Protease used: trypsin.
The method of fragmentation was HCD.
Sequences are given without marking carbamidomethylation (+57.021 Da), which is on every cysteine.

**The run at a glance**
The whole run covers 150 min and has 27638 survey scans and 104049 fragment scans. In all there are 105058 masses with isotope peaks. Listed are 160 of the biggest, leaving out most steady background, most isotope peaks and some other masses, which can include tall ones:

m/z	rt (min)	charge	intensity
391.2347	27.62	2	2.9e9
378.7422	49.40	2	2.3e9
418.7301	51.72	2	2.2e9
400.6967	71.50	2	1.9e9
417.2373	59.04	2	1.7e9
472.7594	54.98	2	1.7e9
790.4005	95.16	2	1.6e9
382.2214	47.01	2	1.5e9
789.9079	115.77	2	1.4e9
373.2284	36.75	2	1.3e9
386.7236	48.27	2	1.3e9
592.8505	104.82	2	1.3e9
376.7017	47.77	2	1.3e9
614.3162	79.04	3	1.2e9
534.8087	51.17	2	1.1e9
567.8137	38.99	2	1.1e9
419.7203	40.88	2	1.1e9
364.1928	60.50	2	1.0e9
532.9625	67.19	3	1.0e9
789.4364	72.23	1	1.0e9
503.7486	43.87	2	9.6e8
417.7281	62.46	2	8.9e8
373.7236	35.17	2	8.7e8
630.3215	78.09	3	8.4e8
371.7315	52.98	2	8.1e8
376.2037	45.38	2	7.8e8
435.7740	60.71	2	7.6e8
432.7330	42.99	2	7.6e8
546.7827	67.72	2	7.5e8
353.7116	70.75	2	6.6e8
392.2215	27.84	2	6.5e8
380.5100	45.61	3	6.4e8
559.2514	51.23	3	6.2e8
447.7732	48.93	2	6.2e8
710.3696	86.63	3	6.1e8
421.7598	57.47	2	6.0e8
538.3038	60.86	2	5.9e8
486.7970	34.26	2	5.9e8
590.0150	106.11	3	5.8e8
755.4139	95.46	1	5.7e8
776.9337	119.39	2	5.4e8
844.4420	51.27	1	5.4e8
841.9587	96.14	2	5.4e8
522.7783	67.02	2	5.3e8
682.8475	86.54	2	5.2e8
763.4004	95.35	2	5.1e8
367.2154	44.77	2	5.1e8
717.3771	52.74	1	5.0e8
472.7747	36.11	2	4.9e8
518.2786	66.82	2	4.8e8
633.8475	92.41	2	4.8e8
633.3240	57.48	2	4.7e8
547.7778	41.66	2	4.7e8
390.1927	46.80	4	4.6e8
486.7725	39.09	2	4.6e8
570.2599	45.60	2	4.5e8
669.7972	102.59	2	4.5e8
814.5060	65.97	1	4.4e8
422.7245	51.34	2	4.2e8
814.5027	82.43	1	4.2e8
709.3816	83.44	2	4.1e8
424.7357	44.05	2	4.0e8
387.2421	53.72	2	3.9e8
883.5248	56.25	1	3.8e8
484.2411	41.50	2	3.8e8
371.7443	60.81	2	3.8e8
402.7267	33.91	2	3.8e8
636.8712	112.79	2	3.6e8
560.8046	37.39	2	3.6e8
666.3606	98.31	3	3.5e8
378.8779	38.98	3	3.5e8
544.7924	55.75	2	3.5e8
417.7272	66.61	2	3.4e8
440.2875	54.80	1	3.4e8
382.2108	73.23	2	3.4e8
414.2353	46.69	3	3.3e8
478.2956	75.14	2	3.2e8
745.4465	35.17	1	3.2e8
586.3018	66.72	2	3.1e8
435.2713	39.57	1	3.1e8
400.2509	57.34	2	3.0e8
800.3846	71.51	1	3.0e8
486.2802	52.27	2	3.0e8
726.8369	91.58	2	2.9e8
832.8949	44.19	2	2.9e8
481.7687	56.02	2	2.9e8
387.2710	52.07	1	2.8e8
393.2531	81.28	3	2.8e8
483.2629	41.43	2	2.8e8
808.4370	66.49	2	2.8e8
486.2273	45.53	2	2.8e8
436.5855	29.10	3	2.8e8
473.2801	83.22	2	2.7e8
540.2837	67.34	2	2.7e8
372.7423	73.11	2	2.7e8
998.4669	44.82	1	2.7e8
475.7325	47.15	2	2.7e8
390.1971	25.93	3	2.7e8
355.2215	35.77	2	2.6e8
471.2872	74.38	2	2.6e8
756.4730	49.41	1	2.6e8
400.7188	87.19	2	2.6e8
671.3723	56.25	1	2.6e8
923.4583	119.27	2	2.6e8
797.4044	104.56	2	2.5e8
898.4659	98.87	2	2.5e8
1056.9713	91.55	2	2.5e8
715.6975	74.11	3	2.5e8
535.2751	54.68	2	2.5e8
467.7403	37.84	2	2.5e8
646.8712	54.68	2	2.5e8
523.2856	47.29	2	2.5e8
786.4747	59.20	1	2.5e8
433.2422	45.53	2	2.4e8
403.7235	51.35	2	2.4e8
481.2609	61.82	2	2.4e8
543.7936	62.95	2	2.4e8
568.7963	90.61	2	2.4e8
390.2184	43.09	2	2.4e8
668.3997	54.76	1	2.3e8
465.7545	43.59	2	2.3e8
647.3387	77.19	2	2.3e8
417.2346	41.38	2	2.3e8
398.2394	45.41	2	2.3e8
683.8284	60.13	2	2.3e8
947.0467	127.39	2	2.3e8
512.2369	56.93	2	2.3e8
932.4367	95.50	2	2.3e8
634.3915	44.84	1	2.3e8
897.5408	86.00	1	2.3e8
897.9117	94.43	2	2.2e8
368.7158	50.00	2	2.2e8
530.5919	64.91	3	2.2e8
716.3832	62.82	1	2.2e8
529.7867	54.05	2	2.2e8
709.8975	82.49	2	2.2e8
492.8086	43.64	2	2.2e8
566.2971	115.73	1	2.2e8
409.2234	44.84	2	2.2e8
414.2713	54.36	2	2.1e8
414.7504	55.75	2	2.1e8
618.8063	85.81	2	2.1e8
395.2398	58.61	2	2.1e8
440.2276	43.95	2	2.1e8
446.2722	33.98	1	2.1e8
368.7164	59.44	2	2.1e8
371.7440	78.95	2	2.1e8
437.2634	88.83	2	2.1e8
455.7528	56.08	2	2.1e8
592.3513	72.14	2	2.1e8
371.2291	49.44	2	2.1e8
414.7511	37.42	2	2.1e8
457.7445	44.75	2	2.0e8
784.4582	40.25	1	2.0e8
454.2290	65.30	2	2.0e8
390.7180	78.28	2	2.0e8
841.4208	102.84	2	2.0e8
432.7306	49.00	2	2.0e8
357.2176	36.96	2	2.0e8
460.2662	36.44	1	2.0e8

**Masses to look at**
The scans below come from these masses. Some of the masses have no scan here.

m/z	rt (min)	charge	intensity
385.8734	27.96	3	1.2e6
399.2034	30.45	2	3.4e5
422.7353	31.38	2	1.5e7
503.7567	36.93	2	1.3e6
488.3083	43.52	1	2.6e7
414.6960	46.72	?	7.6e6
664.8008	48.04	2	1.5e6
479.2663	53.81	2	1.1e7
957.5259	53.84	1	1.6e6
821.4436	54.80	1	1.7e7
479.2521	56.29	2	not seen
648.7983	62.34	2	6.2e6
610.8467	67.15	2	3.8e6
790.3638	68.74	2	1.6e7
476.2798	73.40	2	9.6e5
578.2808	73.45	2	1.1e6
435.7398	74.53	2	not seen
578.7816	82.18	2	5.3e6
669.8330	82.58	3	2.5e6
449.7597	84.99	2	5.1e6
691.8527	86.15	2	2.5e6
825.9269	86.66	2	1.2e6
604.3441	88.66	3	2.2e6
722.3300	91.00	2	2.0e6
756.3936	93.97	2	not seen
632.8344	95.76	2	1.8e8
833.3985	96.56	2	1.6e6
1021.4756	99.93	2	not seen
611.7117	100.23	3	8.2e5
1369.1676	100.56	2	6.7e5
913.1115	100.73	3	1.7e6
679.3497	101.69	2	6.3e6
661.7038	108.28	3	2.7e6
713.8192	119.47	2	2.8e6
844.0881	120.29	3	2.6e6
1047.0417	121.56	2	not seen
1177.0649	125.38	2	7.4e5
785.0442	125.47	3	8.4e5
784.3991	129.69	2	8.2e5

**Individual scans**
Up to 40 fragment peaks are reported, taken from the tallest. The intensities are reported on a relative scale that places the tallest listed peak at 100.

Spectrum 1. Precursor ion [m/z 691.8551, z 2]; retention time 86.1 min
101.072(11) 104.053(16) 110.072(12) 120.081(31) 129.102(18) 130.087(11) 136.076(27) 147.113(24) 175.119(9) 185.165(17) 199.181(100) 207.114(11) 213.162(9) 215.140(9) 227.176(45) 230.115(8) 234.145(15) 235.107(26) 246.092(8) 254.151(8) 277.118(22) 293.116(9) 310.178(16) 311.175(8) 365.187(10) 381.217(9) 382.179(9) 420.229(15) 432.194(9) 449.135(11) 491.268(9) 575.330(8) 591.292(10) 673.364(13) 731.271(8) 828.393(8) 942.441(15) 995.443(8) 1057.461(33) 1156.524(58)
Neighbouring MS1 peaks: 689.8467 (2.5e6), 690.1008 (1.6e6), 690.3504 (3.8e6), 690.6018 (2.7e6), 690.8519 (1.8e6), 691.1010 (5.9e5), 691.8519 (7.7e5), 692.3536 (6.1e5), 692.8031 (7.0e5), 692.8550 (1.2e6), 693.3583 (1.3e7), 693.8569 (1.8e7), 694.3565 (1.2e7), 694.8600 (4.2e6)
Likeliest peptide: LIVDNDNW[Trp->Kynurenin]VYK [0.85]; or another sequence or form [0.15]
Fragment matches: 129.102 y1-18; 130.087 y1-17; 136.076 Y immonium; 147.113 y1; 185.165 internal-IV-28; 199.181 a2; 213.162 internal-IV; 227.176 b2; 310.178 y2; 828.393 y6; 942.441 y7; 1057.461 y8; 1156.524 y9

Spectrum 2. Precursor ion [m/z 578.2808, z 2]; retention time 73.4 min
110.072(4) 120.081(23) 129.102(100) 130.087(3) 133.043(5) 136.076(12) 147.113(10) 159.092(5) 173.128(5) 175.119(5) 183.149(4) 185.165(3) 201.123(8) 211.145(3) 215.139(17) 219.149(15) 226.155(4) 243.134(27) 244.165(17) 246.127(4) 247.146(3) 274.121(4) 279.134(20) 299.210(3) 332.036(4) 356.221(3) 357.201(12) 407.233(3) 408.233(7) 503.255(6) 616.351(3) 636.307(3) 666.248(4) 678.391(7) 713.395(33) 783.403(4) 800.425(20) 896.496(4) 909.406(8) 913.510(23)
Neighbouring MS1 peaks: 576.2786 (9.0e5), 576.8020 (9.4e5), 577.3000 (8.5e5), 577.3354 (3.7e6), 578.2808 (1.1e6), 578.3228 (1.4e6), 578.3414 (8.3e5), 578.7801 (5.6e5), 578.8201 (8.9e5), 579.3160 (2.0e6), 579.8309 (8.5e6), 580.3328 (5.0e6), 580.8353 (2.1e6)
Likeliest peptide: FVCLNYDPK [0.99]
Fragment matches: 120.081 F immonium; 129.102 y1-18; 130.087 y1-17; 133.043 C(cam) immonium; 136.076 Y immonium; 147.113 y1; 219.149 a2; 226.155 y2-18; 244.165 y2; 247.146 b2; 636.307 y5; 909.406 y7

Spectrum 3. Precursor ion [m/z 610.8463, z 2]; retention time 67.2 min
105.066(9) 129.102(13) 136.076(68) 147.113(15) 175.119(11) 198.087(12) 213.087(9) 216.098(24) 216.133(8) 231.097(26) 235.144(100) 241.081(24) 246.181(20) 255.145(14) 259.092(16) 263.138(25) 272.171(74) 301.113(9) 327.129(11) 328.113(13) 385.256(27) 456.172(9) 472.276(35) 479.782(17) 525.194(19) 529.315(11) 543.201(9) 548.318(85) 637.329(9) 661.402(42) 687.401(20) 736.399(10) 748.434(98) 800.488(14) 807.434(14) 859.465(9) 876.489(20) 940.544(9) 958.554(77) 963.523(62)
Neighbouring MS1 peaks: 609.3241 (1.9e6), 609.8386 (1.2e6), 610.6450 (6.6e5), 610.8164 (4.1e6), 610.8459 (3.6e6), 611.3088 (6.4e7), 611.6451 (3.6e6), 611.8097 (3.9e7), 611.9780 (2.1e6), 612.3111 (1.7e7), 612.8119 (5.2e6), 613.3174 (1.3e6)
Likeliest peptide: YVGTLSKPEVK [0.99]
Fragment matches: 129.102 y1-18; 136.076 Y immonium; 147.113 y1; 235.144 a2; 246.181 y2; 263.138 b2; 472.276 y4; 479.782 y9^2; 529.315 y10^2; 687.401 y6; 800.488 y7; 940.544 y9-18; 958.554 y9

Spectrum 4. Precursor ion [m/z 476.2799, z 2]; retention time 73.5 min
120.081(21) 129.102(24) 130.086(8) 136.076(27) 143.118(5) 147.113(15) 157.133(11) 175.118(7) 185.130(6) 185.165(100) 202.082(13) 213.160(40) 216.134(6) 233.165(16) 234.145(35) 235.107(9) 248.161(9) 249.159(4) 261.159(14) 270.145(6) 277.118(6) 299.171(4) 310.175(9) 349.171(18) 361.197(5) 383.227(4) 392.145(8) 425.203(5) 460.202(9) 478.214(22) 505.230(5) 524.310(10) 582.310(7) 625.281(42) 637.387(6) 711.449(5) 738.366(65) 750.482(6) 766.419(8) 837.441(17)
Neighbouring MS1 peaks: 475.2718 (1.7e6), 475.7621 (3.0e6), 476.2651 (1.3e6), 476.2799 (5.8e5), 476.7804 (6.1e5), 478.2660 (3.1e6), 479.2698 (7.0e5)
Likeliest peptide: SNLLYLTK [0.90]
Fragment matches: 129.102 y1-18; 130.086 y1-17; 136.076 Y immonium; 147.113 y1; 202.082 b2; 248.161 y2; 524.310 y4; 637.387 y5; 750.482 y6
Looks chimeric with: LVIFEDSK (2+), giving 213.160 b2; 234.145 y2; 349.171 y3; 478.214 y4; 625.281 y5; 738.366 y6; 837.441 y7

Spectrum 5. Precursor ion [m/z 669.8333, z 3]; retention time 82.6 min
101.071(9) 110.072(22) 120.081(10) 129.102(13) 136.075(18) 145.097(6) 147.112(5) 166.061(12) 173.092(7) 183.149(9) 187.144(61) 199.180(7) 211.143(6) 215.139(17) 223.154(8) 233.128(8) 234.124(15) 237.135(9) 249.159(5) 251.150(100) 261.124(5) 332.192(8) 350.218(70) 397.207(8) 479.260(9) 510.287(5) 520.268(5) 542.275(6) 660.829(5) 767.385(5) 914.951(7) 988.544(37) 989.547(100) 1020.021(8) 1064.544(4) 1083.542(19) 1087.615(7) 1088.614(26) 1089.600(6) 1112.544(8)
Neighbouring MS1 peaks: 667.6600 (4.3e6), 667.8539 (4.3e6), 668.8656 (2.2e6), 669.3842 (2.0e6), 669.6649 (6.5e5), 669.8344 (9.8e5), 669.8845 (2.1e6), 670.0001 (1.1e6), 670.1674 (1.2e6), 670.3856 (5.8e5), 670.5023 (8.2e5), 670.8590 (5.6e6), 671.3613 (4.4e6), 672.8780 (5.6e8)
Likeliest peptide: not identified

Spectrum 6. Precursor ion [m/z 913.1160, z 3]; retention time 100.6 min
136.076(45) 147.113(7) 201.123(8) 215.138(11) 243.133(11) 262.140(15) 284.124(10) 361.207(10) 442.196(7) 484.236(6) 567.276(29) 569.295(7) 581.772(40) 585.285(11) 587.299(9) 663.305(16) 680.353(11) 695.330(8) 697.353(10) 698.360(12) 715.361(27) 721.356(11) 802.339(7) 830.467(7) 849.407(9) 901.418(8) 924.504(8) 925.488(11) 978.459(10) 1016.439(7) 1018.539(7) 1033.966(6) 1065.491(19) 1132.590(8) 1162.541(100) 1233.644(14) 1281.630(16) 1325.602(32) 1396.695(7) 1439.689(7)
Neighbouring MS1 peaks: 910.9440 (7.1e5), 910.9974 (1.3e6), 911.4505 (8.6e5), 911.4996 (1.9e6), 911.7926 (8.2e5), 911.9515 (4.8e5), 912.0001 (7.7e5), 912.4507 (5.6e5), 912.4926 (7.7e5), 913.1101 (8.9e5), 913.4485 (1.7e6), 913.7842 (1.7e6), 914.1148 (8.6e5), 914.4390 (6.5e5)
Likeliest peptide: LESGSIQPGESLTIYPSEQSCIVDK [0.99]
Fragment matches: 136.076 Y immonium; 147.113 y1; 201.123 internal-SI; 215.138 a2; 243.133 b2; 262.140 y2; 284.124 internal-PGE; 361.207 y3; 442.196 internal-PSEQ; 569.295 b6-18; 581.772 y10^2; 585.285 internal-PGESLT; 587.299 b6; 663.305 y11^2; 697.353 b7-18; 715.361 b7; 721.356 y6; 849.407 y7; 978.459 y8; 1065.491 y9; 1162.541 y10; 1281.630 b13-18; 1325.602 y11

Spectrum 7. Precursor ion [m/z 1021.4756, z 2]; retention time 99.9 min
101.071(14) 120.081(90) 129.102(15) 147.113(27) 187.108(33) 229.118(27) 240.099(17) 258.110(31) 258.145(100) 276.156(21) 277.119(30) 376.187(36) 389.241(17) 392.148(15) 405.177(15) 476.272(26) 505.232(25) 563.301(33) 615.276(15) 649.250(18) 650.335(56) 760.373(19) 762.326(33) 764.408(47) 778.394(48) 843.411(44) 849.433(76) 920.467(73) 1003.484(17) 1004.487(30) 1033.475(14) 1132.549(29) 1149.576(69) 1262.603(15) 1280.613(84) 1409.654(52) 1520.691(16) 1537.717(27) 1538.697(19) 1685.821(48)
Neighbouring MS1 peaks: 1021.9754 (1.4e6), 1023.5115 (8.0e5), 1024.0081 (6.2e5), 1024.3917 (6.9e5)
Likeliest peptide: LDFEQEMQTAAQSSSIEK [0.99]
Fragment matches: 101.071 Q immonium; 120.081 F immonium; 129.102 y1-18; 147.113 y1; 229.118 b2; 240.099 internal-EQ-18; 258.110 internal-EQ; 258.145 y2-18; 276.156 y2; 277.119 internal-FE; 376.187 b3; 389.241 y3; 392.148 internal-DFE; 405.177 internal-FEQ; 476.272 y4; 505.232 b4; 563.301 y5; 615.276 b5-18; 650.335 y6; 762.326 b6; 778.394 y7; 849.433 y8; 920.467 y9; 1004.487 y10-17; 1132.549 y11-17; 1149.576 y11; 1262.603 y12-18; 1280.613 y12; 1409.654 y13; 1520.691 y14-17; 1537.717 y14

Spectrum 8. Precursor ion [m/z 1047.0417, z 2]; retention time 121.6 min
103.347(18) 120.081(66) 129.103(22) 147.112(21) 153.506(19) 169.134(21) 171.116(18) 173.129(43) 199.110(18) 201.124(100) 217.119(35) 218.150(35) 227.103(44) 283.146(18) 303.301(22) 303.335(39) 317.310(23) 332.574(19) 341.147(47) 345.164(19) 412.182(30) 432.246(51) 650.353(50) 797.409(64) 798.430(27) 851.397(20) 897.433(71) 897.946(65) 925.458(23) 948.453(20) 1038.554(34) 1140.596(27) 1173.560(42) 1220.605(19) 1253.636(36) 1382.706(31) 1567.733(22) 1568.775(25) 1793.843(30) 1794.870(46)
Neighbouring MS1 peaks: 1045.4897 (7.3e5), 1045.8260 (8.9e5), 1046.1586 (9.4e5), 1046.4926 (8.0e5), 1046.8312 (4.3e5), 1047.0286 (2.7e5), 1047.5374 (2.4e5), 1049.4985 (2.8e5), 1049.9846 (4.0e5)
Likeliest peptide: SLVPENAENTLQFGDFLAK [0.90]
Fragment matches: 120.081 F immonium; 129.103 y1-18; 147.112 y1; 173.129 a2; 201.124 b2; 218.150 y2; 227.103 internal-PE; 341.147 internal-PEN; 412.182 internal-PENA; 650.353 y6; 797.409 y7; 897.433 y16^2; 925.458 y8; 1038.554 y9; 1253.636 y11; 1382.706 y12; 1793.843 y16

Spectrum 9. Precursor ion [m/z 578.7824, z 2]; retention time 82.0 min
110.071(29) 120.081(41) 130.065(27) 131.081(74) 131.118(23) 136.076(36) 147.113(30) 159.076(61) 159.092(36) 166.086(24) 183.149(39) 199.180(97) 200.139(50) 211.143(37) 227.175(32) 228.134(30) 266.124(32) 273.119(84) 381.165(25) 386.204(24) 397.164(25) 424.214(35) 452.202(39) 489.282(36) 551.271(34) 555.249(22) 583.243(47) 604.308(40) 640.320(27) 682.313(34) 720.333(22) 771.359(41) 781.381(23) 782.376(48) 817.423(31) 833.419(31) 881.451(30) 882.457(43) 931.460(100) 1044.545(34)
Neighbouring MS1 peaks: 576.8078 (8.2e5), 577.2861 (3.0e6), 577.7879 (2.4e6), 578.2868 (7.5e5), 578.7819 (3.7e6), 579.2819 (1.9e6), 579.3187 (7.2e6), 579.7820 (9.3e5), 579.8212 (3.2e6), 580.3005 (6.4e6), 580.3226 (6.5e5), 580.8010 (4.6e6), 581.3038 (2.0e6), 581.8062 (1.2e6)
Likeliest peptide: SANLMAGHWVA [0.99]
Fragment matches: 110.071 H immonium; 131.081 a2; 159.076 b2; 159.092 W immonium; 266.124 internal-AGH; 273.119 b3; 381.165 internal-GHW; 386.204 b4; 397.164 internal-MAGH; 452.202 internal-AGHW; 640.320 y6; 771.359 y7

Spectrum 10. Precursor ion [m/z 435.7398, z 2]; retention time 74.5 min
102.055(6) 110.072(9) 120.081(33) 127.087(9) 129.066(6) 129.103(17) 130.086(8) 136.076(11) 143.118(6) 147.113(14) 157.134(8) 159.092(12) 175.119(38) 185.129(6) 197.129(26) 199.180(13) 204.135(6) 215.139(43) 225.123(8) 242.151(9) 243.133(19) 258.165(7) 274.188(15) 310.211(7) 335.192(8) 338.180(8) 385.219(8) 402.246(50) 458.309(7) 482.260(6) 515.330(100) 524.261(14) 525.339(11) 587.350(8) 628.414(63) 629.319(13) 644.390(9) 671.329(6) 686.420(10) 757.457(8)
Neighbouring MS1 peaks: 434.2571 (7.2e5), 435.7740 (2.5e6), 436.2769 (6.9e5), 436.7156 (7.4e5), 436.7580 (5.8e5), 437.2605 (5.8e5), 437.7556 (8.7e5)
Likeliest peptide: AGIFFSTK [0.90]
Fragment matches: 120.081 F immonium; 129.066 b2; 129.103 y1-18; 130.086 y1-17; 147.113 y1; 242.151 b3; 335.192 y3; 482.260 y4

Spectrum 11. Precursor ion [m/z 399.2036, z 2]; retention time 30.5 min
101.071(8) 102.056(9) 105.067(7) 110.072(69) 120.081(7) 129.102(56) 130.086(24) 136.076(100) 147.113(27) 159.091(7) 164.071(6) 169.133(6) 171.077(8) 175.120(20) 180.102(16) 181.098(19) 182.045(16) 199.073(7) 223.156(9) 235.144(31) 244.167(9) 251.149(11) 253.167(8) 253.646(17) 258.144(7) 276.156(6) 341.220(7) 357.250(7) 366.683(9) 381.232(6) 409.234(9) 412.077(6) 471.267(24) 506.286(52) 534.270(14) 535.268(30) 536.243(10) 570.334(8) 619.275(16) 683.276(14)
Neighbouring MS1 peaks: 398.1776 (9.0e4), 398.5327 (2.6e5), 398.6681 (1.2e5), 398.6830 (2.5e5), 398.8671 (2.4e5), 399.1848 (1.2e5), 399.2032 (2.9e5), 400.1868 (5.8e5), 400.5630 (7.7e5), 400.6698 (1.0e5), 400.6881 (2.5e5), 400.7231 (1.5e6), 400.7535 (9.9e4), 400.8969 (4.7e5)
Likeliest peptide: no peptide assigned

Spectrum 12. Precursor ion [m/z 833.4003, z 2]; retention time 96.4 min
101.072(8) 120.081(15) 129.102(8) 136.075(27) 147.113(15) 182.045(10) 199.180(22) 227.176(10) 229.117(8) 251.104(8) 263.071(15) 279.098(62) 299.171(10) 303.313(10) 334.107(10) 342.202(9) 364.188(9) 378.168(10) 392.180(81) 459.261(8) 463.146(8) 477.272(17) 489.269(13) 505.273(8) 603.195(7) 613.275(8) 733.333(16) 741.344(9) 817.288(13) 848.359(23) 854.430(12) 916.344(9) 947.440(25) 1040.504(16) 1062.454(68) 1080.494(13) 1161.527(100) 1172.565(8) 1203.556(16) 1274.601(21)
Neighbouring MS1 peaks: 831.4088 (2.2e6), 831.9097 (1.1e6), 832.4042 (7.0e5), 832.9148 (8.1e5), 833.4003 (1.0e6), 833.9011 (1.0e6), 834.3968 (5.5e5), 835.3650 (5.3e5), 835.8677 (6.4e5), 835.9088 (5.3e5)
Likeliest peptide: YDLIVDVDEDNEVK [0.99]
Fragment matches: 129.102 y1-18; 136.075 Y immonium; 147.113 y1; 199.180 internal-LI-28; 227.176 internal-LI; 229.117 internal-DL; 251.104 a2; 279.098 b2; 342.202 internal-DLI; 364.188 a3; 392.180 b3; 477.272 a4; 489.269 y4; 505.273 b4; 733.333 y6; 848.359 y7; 947.440 y8; 1062.454 y9; 1161.527 y10; 1274.601 y11

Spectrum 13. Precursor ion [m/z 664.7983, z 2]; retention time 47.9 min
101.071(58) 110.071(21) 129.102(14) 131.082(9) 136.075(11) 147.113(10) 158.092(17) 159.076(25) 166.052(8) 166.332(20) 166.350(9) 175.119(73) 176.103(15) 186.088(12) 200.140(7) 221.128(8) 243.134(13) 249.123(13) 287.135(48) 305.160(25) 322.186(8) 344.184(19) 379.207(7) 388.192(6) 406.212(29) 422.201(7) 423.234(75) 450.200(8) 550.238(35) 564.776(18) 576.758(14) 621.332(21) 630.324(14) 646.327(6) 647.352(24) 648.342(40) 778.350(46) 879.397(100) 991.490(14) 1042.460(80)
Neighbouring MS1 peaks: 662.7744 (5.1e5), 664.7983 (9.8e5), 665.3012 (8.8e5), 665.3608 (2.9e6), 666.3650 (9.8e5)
Likeliest peptide: TGQYTLDCNTR [0.99]
Fragment matches: 101.071 Q immonium; 131.082 a2; 136.075 Y immonium; 158.092 y1-17; 159.076 b2; 175.119 y1; 186.088 internal-GQ; 287.135 b3; 422.201 a4; 450.200 b4; 550.238 y4; 576.758 y9-18^2; 778.350 y6; 879.397 y7; 1042.460 y8

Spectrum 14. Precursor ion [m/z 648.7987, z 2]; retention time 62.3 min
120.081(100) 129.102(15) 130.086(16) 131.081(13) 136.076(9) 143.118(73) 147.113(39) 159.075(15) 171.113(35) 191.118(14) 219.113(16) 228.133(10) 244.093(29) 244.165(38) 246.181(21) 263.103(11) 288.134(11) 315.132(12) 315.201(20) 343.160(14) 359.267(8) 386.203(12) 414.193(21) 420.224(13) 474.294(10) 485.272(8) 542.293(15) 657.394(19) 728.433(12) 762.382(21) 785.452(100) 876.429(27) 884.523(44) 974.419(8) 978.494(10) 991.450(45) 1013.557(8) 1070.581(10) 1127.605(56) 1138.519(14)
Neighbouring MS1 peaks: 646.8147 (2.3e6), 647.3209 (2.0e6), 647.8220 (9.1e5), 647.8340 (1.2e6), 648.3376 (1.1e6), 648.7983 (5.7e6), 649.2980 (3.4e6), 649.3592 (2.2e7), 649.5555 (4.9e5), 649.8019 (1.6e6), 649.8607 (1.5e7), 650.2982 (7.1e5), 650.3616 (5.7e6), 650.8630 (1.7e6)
Likeliest peptide: GTFDNCQDIVK [0.99]
Fragment matches: 120.081 F immonium; 129.102 y1-18; 130.086 y1-17; 131.081 a2; 147.113 y1; 159.075 b2; 246.181 y2; 288.134 b3-18; 359.267 y3; 474.294 y4; 762.382 y6; 876.429 y7; 974.419 y8-17; 991.450 y8; 1138.519 y9

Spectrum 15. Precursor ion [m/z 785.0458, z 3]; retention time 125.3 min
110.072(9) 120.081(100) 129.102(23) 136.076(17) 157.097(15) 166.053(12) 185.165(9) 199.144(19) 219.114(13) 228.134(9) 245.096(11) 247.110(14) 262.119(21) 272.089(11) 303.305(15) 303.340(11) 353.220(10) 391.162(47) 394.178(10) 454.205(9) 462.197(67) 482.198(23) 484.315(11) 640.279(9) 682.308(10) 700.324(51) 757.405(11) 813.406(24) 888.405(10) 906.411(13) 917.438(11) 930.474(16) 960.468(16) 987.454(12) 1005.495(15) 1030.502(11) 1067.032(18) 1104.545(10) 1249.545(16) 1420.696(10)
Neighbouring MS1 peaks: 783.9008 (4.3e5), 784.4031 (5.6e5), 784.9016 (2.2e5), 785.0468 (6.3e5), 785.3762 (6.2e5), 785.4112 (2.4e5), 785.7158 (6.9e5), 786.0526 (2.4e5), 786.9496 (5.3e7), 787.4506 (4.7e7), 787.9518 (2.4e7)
Likeliest peptide: GVLGYTEDAVVSSDFLGDTHASI [0.90]
Fragment matches: 110.072 H immonium; 120.081 F immonium; 129.102 a2; 136.076 Y immonium; 157.097 b2; 199.144 internal-VV; 682.308 y7-18; 700.324 y7; 813.406 y8; 888.405 b9-18; 906.411 b9; 960.468 y9; 987.454 b10-18; 1005.495 b10; 1104.545 b11; 1249.545 y12

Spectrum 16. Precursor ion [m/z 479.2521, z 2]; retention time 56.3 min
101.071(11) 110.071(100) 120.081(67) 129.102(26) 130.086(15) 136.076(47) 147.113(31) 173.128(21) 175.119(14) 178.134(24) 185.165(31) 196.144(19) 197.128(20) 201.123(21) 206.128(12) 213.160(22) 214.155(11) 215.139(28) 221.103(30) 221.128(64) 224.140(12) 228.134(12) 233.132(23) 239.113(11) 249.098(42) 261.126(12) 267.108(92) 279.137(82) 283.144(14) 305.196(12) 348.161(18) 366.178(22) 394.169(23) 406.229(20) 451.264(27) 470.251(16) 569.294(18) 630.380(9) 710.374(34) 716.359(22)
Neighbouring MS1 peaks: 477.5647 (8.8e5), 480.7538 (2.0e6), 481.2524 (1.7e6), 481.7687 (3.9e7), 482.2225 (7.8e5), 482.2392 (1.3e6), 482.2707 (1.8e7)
Likeliest peptide: QLFYGTTK [0.90]
Fragment matches: 101.071 a1; 120.081 F immonium; 129.102 y1-18; 130.086 y1-17; 136.076 Y immonium; 147.113 y1; 214.155 a2; 224.140 b2-18; 406.229 y4; 470.251 precursor-18^2; 569.294 y5; 716.359 y6

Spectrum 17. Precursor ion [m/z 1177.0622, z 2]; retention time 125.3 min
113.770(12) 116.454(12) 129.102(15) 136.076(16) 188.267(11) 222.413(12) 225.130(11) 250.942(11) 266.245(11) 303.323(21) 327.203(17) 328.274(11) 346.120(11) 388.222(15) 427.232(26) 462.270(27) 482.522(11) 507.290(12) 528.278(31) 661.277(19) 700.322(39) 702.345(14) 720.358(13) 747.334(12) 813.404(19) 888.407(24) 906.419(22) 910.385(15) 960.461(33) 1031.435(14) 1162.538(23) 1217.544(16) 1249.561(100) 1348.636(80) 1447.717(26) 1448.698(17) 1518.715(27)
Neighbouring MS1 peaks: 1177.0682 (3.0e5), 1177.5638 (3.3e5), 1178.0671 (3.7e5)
Same neutral mass as scan 15, in a different charge state and at about the same time. The peaks in common include scan 15's b9, y7, y8, y9 and y12.
Likeliest peptide: GVLGYTEDAVVSSDFLGDTHASI [0.99]
Fragment matches: 129.102 a2; 136.076 Y immonium; 327.203 b4; 427.232 y4; 528.278 y5; 700.322 y7; 702.345 b7-18; 720.358 b7; 813.404 y8; 888.407 b9-18; 906.419 b9; 960.461 y9; 1162.538 y11; 1249.561 y12; 1348.636 y13; 1447.717 y14; 1518.715 y15

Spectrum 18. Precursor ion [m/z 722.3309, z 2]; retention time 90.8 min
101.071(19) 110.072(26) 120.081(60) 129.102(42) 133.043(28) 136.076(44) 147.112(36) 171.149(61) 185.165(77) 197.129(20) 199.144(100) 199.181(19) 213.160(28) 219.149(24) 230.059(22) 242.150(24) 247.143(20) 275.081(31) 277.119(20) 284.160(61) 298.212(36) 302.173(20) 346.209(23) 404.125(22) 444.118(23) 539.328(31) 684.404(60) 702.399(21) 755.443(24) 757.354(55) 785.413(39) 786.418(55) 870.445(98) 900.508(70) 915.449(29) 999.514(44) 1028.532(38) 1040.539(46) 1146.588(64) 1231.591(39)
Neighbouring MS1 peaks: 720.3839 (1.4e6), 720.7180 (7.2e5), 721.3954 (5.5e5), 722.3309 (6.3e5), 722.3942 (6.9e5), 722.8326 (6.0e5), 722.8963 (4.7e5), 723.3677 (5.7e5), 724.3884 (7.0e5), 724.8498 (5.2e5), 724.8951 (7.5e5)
Likeliest peptide: CNEGILGFYQDK [0.90]
Fragment matches: 101.071 Q immonium; 120.081 F immonium; 129.102 y1-18; 133.043 a1; 136.076 Y immonium; 147.112 y1; 275.081 b2; 404.125 b3; 444.118 b4-17; 757.354 y6; 870.445 y7; 1040.539 y9

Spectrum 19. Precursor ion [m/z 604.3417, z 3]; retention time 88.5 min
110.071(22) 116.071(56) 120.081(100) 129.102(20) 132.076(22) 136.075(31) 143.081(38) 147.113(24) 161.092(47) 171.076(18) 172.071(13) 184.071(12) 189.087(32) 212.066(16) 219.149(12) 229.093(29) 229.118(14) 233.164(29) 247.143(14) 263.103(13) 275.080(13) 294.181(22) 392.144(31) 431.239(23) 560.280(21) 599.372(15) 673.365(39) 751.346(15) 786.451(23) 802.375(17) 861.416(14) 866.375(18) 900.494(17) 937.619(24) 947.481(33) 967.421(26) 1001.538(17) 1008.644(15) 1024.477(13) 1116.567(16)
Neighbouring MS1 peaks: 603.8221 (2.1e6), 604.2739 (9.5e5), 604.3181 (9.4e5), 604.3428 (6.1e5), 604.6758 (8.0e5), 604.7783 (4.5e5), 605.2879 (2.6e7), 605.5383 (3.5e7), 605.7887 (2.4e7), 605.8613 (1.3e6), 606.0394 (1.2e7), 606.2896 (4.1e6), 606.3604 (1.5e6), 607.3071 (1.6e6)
Likeliest peptide: NCSTAGLVAPLKPLIEK [0.85]; or another sequence or form [0.15]
Fragment matches: 129.102 y1-18; 147.113 y1; 275.080 b2; 599.372 y5; 1008.644 y9

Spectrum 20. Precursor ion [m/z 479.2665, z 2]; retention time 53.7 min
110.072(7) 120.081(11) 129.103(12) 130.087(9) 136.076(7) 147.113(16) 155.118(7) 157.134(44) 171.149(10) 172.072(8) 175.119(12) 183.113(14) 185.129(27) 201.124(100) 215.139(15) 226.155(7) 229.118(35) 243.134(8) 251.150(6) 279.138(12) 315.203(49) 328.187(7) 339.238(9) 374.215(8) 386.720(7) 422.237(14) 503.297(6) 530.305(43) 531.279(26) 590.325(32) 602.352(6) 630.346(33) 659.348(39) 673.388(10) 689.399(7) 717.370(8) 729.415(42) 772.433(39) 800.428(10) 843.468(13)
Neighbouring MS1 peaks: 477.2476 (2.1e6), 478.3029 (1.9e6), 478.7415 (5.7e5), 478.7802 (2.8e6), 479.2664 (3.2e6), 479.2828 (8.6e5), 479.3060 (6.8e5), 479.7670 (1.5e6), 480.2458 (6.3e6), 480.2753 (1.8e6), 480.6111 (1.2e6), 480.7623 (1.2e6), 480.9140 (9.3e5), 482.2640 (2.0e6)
Likeliest peptide: DIVVSEPAK [0.99]
Fragment matches: 129.103 y1-18; 130.087 y1-17; 147.113 y1; 201.124 a2; 229.118 b2; 315.203 y3; 328.187 b3; 531.279 y5; 630.346 y6; 729.415 y7

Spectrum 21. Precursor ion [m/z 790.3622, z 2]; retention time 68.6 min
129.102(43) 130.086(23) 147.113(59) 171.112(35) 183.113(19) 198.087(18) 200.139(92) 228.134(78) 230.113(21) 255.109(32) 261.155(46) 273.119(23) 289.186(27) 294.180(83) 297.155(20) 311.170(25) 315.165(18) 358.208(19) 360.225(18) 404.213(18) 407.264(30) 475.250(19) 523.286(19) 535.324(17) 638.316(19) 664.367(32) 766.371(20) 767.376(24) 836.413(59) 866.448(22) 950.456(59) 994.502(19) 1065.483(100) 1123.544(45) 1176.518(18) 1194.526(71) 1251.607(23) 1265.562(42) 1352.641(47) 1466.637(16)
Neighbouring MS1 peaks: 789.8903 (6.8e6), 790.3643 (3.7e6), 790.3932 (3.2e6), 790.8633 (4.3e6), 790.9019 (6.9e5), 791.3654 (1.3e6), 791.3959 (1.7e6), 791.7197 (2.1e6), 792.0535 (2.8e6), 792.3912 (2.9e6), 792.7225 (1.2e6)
Likeliest peptide: LGGSAEDNGDEQIFK [0.99]
Fragment matches: 129.102 y1-18; 130.086 y1-17; 147.113 y1; 171.112 b2; 200.139 a3; 228.134 b3; 273.119 internal-GGSA; 294.180 y2; 297.155 b4-18; 315.165 b4; 407.264 y3; 535.324 y4; 664.367 y5; 836.413 y7; 950.456 y8; 1065.483 y9; 1176.518 y10-18; 1194.526 y10; 1265.562 y11; 1466.637 y14

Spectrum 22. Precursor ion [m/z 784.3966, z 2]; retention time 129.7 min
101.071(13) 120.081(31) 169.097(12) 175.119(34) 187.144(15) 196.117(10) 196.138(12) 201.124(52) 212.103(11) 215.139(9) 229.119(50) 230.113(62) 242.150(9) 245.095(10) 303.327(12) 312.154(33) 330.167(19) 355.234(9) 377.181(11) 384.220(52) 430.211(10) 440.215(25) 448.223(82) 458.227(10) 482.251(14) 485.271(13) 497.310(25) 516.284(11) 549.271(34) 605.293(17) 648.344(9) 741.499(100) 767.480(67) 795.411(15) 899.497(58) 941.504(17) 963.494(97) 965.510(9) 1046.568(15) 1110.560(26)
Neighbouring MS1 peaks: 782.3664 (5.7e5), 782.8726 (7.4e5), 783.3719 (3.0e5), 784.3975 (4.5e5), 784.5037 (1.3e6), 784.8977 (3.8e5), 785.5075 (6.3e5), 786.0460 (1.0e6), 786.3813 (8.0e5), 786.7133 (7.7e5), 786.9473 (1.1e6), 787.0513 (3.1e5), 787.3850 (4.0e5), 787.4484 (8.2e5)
Likeliest peptide: DLTQFPAFVTPM[Oxidation]GK [0.99]
Fragment matches: 101.071 Q immonium; 120.081 F immonium; 169.097 internal-PA; 187.144 internal-LT-28; 201.124 a2; 212.103 internal-TQ-18; 215.139 internal-LT; 229.119 b2; 230.113 internal-TQ; 245.095 internal-PM[Oxidation]; 312.154 b3-18; 330.167 b3; 377.181 internal-TQF; 430.211 y4-18; 440.215 b4-18; 448.223 y4; 458.227 b4; 482.251 y9^2; 485.271 y5-64; 516.284 internal-PAFVT; 549.271 y5; 605.293 b5; 648.344 y6; 795.411 y7; 899.497 y9-64; 963.494 y9; 1046.568 y10-64; 1110.560 y10

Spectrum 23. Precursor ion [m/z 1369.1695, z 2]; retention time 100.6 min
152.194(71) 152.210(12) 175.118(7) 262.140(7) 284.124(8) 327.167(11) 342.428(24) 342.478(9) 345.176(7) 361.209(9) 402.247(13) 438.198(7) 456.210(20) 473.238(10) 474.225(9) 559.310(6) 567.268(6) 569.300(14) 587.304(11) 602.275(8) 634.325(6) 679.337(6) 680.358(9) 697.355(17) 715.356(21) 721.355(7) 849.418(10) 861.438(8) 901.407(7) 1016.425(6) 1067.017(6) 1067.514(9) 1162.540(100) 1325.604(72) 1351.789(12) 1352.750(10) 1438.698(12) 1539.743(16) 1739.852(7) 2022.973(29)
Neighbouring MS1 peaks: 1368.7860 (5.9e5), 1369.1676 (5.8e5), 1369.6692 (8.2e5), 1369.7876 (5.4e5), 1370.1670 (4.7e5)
Same neutral mass as scan 6, at another charge and at about the same time. Shared peaks include that scan's b6, b7, y2, y3, y6, y7, y10 and y11.
Likeliest peptide: LESGSIQPGESLTIYPSEQSCIVDK [0.99]
Fragment matches: 262.140 y2; 284.124 internal-PGE; 345.176 internal-SGSI; 361.209 y3; 456.210 b5-18; 474.225 b5; 559.310 a6; 569.300 b6-18; 587.304 b6; 634.325 y5; 697.355 b7-18; 715.356 b7; 721.355 y6; 849.418 y7; 1067.017 y19-18^2; 1067.514 b11-18; 1162.540 y10; 1325.604 y11; 1438.698 y12; 1539.743 y13; 1739.852 y15; 2022.973 y18

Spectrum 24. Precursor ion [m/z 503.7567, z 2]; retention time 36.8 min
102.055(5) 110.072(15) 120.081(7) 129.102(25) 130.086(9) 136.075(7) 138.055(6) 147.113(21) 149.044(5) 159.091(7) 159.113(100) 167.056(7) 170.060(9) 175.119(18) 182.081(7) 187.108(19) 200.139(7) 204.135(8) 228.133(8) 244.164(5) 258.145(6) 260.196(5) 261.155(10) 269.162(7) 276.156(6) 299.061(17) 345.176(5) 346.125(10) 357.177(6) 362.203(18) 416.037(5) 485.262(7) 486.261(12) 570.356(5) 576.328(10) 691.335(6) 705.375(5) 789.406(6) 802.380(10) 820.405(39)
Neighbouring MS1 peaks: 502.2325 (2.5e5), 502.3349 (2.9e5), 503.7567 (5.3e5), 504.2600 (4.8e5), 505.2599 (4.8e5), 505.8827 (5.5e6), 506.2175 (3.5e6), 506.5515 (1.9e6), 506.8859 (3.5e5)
Likeliest peptide: SVDETITNK [0.99]
Fragment matches: 102.055 E immonium; 129.102 y1-18; 130.086 y1-17; 147.113 y1; 159.113 a2; 187.108 b2; 261.155 y2; 345.176 y3-17; 346.125 internal-DET; 362.203 y3; 576.328 y5; 705.375 y6; 802.380 y7-18; 820.405 y7

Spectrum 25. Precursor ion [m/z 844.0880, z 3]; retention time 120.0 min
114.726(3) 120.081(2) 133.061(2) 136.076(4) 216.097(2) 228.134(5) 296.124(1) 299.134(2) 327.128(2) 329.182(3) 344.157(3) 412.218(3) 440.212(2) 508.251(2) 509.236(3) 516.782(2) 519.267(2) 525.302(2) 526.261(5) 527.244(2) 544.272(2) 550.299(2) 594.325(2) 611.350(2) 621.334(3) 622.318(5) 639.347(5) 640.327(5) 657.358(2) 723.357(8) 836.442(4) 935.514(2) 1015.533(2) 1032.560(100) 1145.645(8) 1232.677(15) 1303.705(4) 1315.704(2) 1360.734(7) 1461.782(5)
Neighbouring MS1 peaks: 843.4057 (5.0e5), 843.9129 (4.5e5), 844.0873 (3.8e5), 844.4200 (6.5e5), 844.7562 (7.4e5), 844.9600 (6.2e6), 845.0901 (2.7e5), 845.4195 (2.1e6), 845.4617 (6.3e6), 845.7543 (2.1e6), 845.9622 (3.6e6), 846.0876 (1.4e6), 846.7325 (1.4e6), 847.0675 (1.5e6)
Likeliest peptide: APEALFHPSVLGLESAGIDQTTYN [0.60]; or another sequence or form [0.40]
Fragment matches: 120.081 F immonium; 133.061 y1; 136.076 Y immonium; 296.124 y2; 1461.782 b14

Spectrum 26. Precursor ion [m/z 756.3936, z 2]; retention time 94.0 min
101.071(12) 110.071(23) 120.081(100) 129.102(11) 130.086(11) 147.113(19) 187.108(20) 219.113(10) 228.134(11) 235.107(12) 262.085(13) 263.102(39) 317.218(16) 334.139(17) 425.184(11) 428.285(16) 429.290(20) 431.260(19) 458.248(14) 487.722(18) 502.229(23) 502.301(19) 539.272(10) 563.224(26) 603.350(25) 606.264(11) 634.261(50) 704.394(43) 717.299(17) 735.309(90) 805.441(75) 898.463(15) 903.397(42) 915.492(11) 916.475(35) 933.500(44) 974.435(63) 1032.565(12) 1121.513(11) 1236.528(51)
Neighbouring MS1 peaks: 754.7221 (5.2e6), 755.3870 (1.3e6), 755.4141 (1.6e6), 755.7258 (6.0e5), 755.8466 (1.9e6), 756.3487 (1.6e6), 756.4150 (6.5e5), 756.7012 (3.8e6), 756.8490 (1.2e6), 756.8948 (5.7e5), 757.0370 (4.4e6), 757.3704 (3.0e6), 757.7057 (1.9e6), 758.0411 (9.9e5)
Likeliest peptide: ILCLDSIAQTSYK [0.45]; or LSDGLPPGASDARGAK [0.10]; or another sequence or form [0.45]
Fragment matches, taking the likeliest candidate: 101.071 Q immonium; 129.102 y1-18; 130.086 y1-17; 147.113 y1

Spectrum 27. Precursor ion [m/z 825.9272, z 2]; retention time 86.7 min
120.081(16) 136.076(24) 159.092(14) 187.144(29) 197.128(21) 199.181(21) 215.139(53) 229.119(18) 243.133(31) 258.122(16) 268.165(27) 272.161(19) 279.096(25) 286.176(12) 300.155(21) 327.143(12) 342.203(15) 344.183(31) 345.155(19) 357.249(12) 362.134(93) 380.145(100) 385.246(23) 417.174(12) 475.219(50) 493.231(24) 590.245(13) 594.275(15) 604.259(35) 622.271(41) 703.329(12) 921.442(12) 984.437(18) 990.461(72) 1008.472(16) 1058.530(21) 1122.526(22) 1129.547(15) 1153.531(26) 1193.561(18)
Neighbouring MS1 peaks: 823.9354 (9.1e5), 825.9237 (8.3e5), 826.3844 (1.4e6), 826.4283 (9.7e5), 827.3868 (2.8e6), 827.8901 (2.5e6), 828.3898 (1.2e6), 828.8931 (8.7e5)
Likeliest peptide: ITAVLYPNDNFAQGK [0.90]
Fragment matches: 120.081 F immonium; 136.076 Y immonium; 187.144 a2; 197.128 b2-18; 215.139 b2; 268.165 b3-18; 272.161 internal-TAV; 286.176 b3; 357.249 a4; 385.246 b4; 990.461 y9; 1153.531 y10

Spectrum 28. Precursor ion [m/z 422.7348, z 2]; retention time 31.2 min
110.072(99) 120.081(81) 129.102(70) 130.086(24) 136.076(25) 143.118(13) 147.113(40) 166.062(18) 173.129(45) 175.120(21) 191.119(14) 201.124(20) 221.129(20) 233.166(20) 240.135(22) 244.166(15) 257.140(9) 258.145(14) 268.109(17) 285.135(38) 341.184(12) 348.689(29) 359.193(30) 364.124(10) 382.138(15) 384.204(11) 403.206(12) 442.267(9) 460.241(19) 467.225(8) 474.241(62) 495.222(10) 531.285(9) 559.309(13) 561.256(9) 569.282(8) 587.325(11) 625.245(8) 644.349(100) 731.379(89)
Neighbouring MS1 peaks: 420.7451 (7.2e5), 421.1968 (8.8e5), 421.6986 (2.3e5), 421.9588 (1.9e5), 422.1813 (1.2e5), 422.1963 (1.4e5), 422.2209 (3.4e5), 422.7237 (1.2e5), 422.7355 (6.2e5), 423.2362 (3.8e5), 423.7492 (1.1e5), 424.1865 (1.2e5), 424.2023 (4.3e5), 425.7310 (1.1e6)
Likeliest peptide: LSGIANNR [0.99]
Fragment matches: 173.129 a2; 175.120 y1; 201.124 b2; 240.135 b3-18; 258.145 b3; 403.206 y3; 442.267 b5; 474.241 y4; 587.325 y5; 644.349 y6; 731.379 y7

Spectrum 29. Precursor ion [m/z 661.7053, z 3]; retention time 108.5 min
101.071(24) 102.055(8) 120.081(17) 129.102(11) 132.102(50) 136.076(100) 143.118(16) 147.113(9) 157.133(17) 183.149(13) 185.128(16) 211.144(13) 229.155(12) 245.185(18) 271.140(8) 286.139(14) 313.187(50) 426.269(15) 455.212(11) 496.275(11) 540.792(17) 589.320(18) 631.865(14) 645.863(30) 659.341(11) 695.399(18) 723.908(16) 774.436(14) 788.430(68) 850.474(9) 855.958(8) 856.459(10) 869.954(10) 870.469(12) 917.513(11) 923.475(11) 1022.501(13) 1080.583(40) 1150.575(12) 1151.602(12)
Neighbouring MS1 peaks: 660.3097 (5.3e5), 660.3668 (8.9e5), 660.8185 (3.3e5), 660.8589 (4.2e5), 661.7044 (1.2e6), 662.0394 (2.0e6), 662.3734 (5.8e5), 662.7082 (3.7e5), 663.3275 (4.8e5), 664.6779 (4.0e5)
Likeliest peptide: ALQIKPEHYPIVGEYLL [0.99]
Fragment matches: 101.071 Q immonium; 102.055 E immonium; 132.102 y1; 136.076 Y immonium; 157.133 a2; 183.149 internal-PI-28; 185.128 b2; 211.144 internal-PI; 245.185 y2; 286.139 internal-VGE; 313.187 b3; 426.269 b4; 496.275 internal-PIVGE; 540.792 b9^2; 589.320 b10^2; 645.863 b11^2; 659.341 internal-PIVGEY; 695.399 b12^2; 723.908 b13^2; 788.430 b14^2; 869.954 b15^2; 917.513 b8; 1080.583 b9

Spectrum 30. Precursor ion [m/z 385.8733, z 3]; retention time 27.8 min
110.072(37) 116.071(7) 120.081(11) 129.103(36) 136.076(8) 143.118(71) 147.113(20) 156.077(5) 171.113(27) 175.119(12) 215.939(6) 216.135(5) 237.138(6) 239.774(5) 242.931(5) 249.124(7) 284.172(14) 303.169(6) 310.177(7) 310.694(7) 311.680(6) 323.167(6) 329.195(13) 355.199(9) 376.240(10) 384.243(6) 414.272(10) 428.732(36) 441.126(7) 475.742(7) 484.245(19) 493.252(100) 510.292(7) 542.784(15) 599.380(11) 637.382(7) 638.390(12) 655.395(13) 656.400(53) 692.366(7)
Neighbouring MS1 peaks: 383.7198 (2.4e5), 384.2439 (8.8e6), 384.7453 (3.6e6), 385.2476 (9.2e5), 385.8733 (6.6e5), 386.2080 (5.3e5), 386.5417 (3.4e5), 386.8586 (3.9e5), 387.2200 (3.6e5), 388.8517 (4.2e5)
Likeliest peptide: AVEFSHRPGR [0.99]
Fragment matches: 110.072 H immonium; 120.081 F immonium; 143.118 a2; 171.113 b2; 175.119 y1; 303.169 y5-17^2; 311.680 y5^2; 329.195 y3; 355.199 y6^2; 428.732 y7^2; 484.245 y8-18^2; 493.252 y8^2; 542.784 y9^2; 692.366 y6-17

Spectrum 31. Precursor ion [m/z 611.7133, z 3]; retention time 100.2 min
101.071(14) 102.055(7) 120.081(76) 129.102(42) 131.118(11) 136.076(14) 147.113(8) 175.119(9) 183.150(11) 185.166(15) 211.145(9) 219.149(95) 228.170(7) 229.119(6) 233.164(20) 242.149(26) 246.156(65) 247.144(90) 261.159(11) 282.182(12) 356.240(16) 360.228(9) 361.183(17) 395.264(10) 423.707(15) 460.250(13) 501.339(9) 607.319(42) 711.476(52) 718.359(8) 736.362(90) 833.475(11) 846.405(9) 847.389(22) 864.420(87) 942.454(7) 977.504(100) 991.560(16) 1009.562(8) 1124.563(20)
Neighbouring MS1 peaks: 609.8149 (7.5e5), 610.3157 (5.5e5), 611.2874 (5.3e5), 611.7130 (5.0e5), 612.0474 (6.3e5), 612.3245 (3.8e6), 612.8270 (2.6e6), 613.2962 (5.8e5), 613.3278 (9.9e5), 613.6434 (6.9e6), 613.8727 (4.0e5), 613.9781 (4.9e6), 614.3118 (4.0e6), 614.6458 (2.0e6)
Likeliest peptide: VKPSPIQSATIPIALLGK [0.85]; or another sequence or form [0.15]
Fragment matches: 101.071 Q immonium; 129.102 y1-18; 147.113 y1; 211.145 b2-17; 228.170 b2; 246.156 b5-18^2; 356.240 y7^2; 501.339 y5; 711.476 y7; 991.560 b10-18; 1009.562 b10

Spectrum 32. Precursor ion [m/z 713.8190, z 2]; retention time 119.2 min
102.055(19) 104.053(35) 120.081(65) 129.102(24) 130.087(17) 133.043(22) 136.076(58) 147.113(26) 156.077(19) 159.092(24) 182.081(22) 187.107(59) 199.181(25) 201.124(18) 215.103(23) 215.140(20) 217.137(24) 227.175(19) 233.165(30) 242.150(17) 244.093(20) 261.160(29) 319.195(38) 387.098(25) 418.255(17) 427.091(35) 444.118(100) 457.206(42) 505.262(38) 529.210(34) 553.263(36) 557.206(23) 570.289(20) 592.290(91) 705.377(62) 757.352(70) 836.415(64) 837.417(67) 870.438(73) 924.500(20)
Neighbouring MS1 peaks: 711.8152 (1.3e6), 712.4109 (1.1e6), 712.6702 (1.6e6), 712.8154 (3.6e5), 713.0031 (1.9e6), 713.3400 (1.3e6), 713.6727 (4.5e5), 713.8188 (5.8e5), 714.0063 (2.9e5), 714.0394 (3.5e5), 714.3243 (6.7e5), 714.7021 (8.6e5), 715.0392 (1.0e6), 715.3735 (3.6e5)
Against scan 18, this peptide measures about 17.02 Da lighter. The peaks in common include that scan's y1, y6 and y7. Shifted by that mass: scan 18's b3 to 387.098.
Likeliest peptide: CN[Ammonia-loss]EGILGFYQDK [0.70]; or another sequence or form [0.30]
Fragment matches: 102.055 E immonium; 120.081 F immonium; 129.102 y1-18; 130.087 y1-17; 133.043 a1; 136.076 Y immonium; 147.113 y1; 387.098 b3; 427.091 b4-17; 444.118 b4; 529.210 a5; 553.263 y4; 557.206 b5; 757.352 y6; 870.438 y7

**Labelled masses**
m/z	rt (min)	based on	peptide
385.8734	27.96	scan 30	AVEFSHRPGR
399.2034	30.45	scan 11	unknown
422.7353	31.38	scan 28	LSGIANNR
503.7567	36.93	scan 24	SVDETITNK
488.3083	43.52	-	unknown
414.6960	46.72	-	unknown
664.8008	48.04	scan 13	TGQYTLDCNTR
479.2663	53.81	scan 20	DIVVSEPAK
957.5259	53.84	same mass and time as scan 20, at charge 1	DIVVSEPAK
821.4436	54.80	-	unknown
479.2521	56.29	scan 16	QLFYGTTK
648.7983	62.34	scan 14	GTFDNCQDIVK
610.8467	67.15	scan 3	YVGTLSKPEVK
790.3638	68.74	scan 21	LGGSAEDNGDEQIFK
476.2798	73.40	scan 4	SNLLYLTK
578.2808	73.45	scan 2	FVCLNYDPK
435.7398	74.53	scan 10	AGIFFSTK
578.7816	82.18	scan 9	SANLMAGHWVA
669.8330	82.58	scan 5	unknown
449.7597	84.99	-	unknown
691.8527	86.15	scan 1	LIVDNDNW[Trp->Kynurenin]VYK
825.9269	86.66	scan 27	ITAVLYPNDNFAQGK
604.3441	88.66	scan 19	NCSTAGLVAPLKPLIEK
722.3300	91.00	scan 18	CNEGILGFYQDK
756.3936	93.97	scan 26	ILCLDSIAQTSYK (only a guess)
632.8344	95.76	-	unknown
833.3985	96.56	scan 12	YDLIVDVDEDNEVK
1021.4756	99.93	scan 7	LDFEQEMQTAAQSSSIEK
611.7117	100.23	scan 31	VKPSPIQSATIPIALLGK
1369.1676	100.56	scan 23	LESGSIQPGESLTIYPSEQSCIVDK
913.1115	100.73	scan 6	LESGSIQPGESLTIYPSEQSCIVDK
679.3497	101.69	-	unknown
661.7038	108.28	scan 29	ALQIKPEHYPIVGEYLL
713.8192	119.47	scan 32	CN[Ammonia-loss]EGILGFYQDK (uncertain)
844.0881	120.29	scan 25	APEALFHPSVLGLESAGIDQTTYN (uncertain)
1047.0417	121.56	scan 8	SLVPENAENTLQFGDFLAK
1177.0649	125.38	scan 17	GVLGYTEDAVVSSDFLGDTHASI
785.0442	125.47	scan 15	GVLGYTEDAVVSSDFLGDTHASI
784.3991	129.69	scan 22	DLTQFPAFVTPM[Oxidation]GK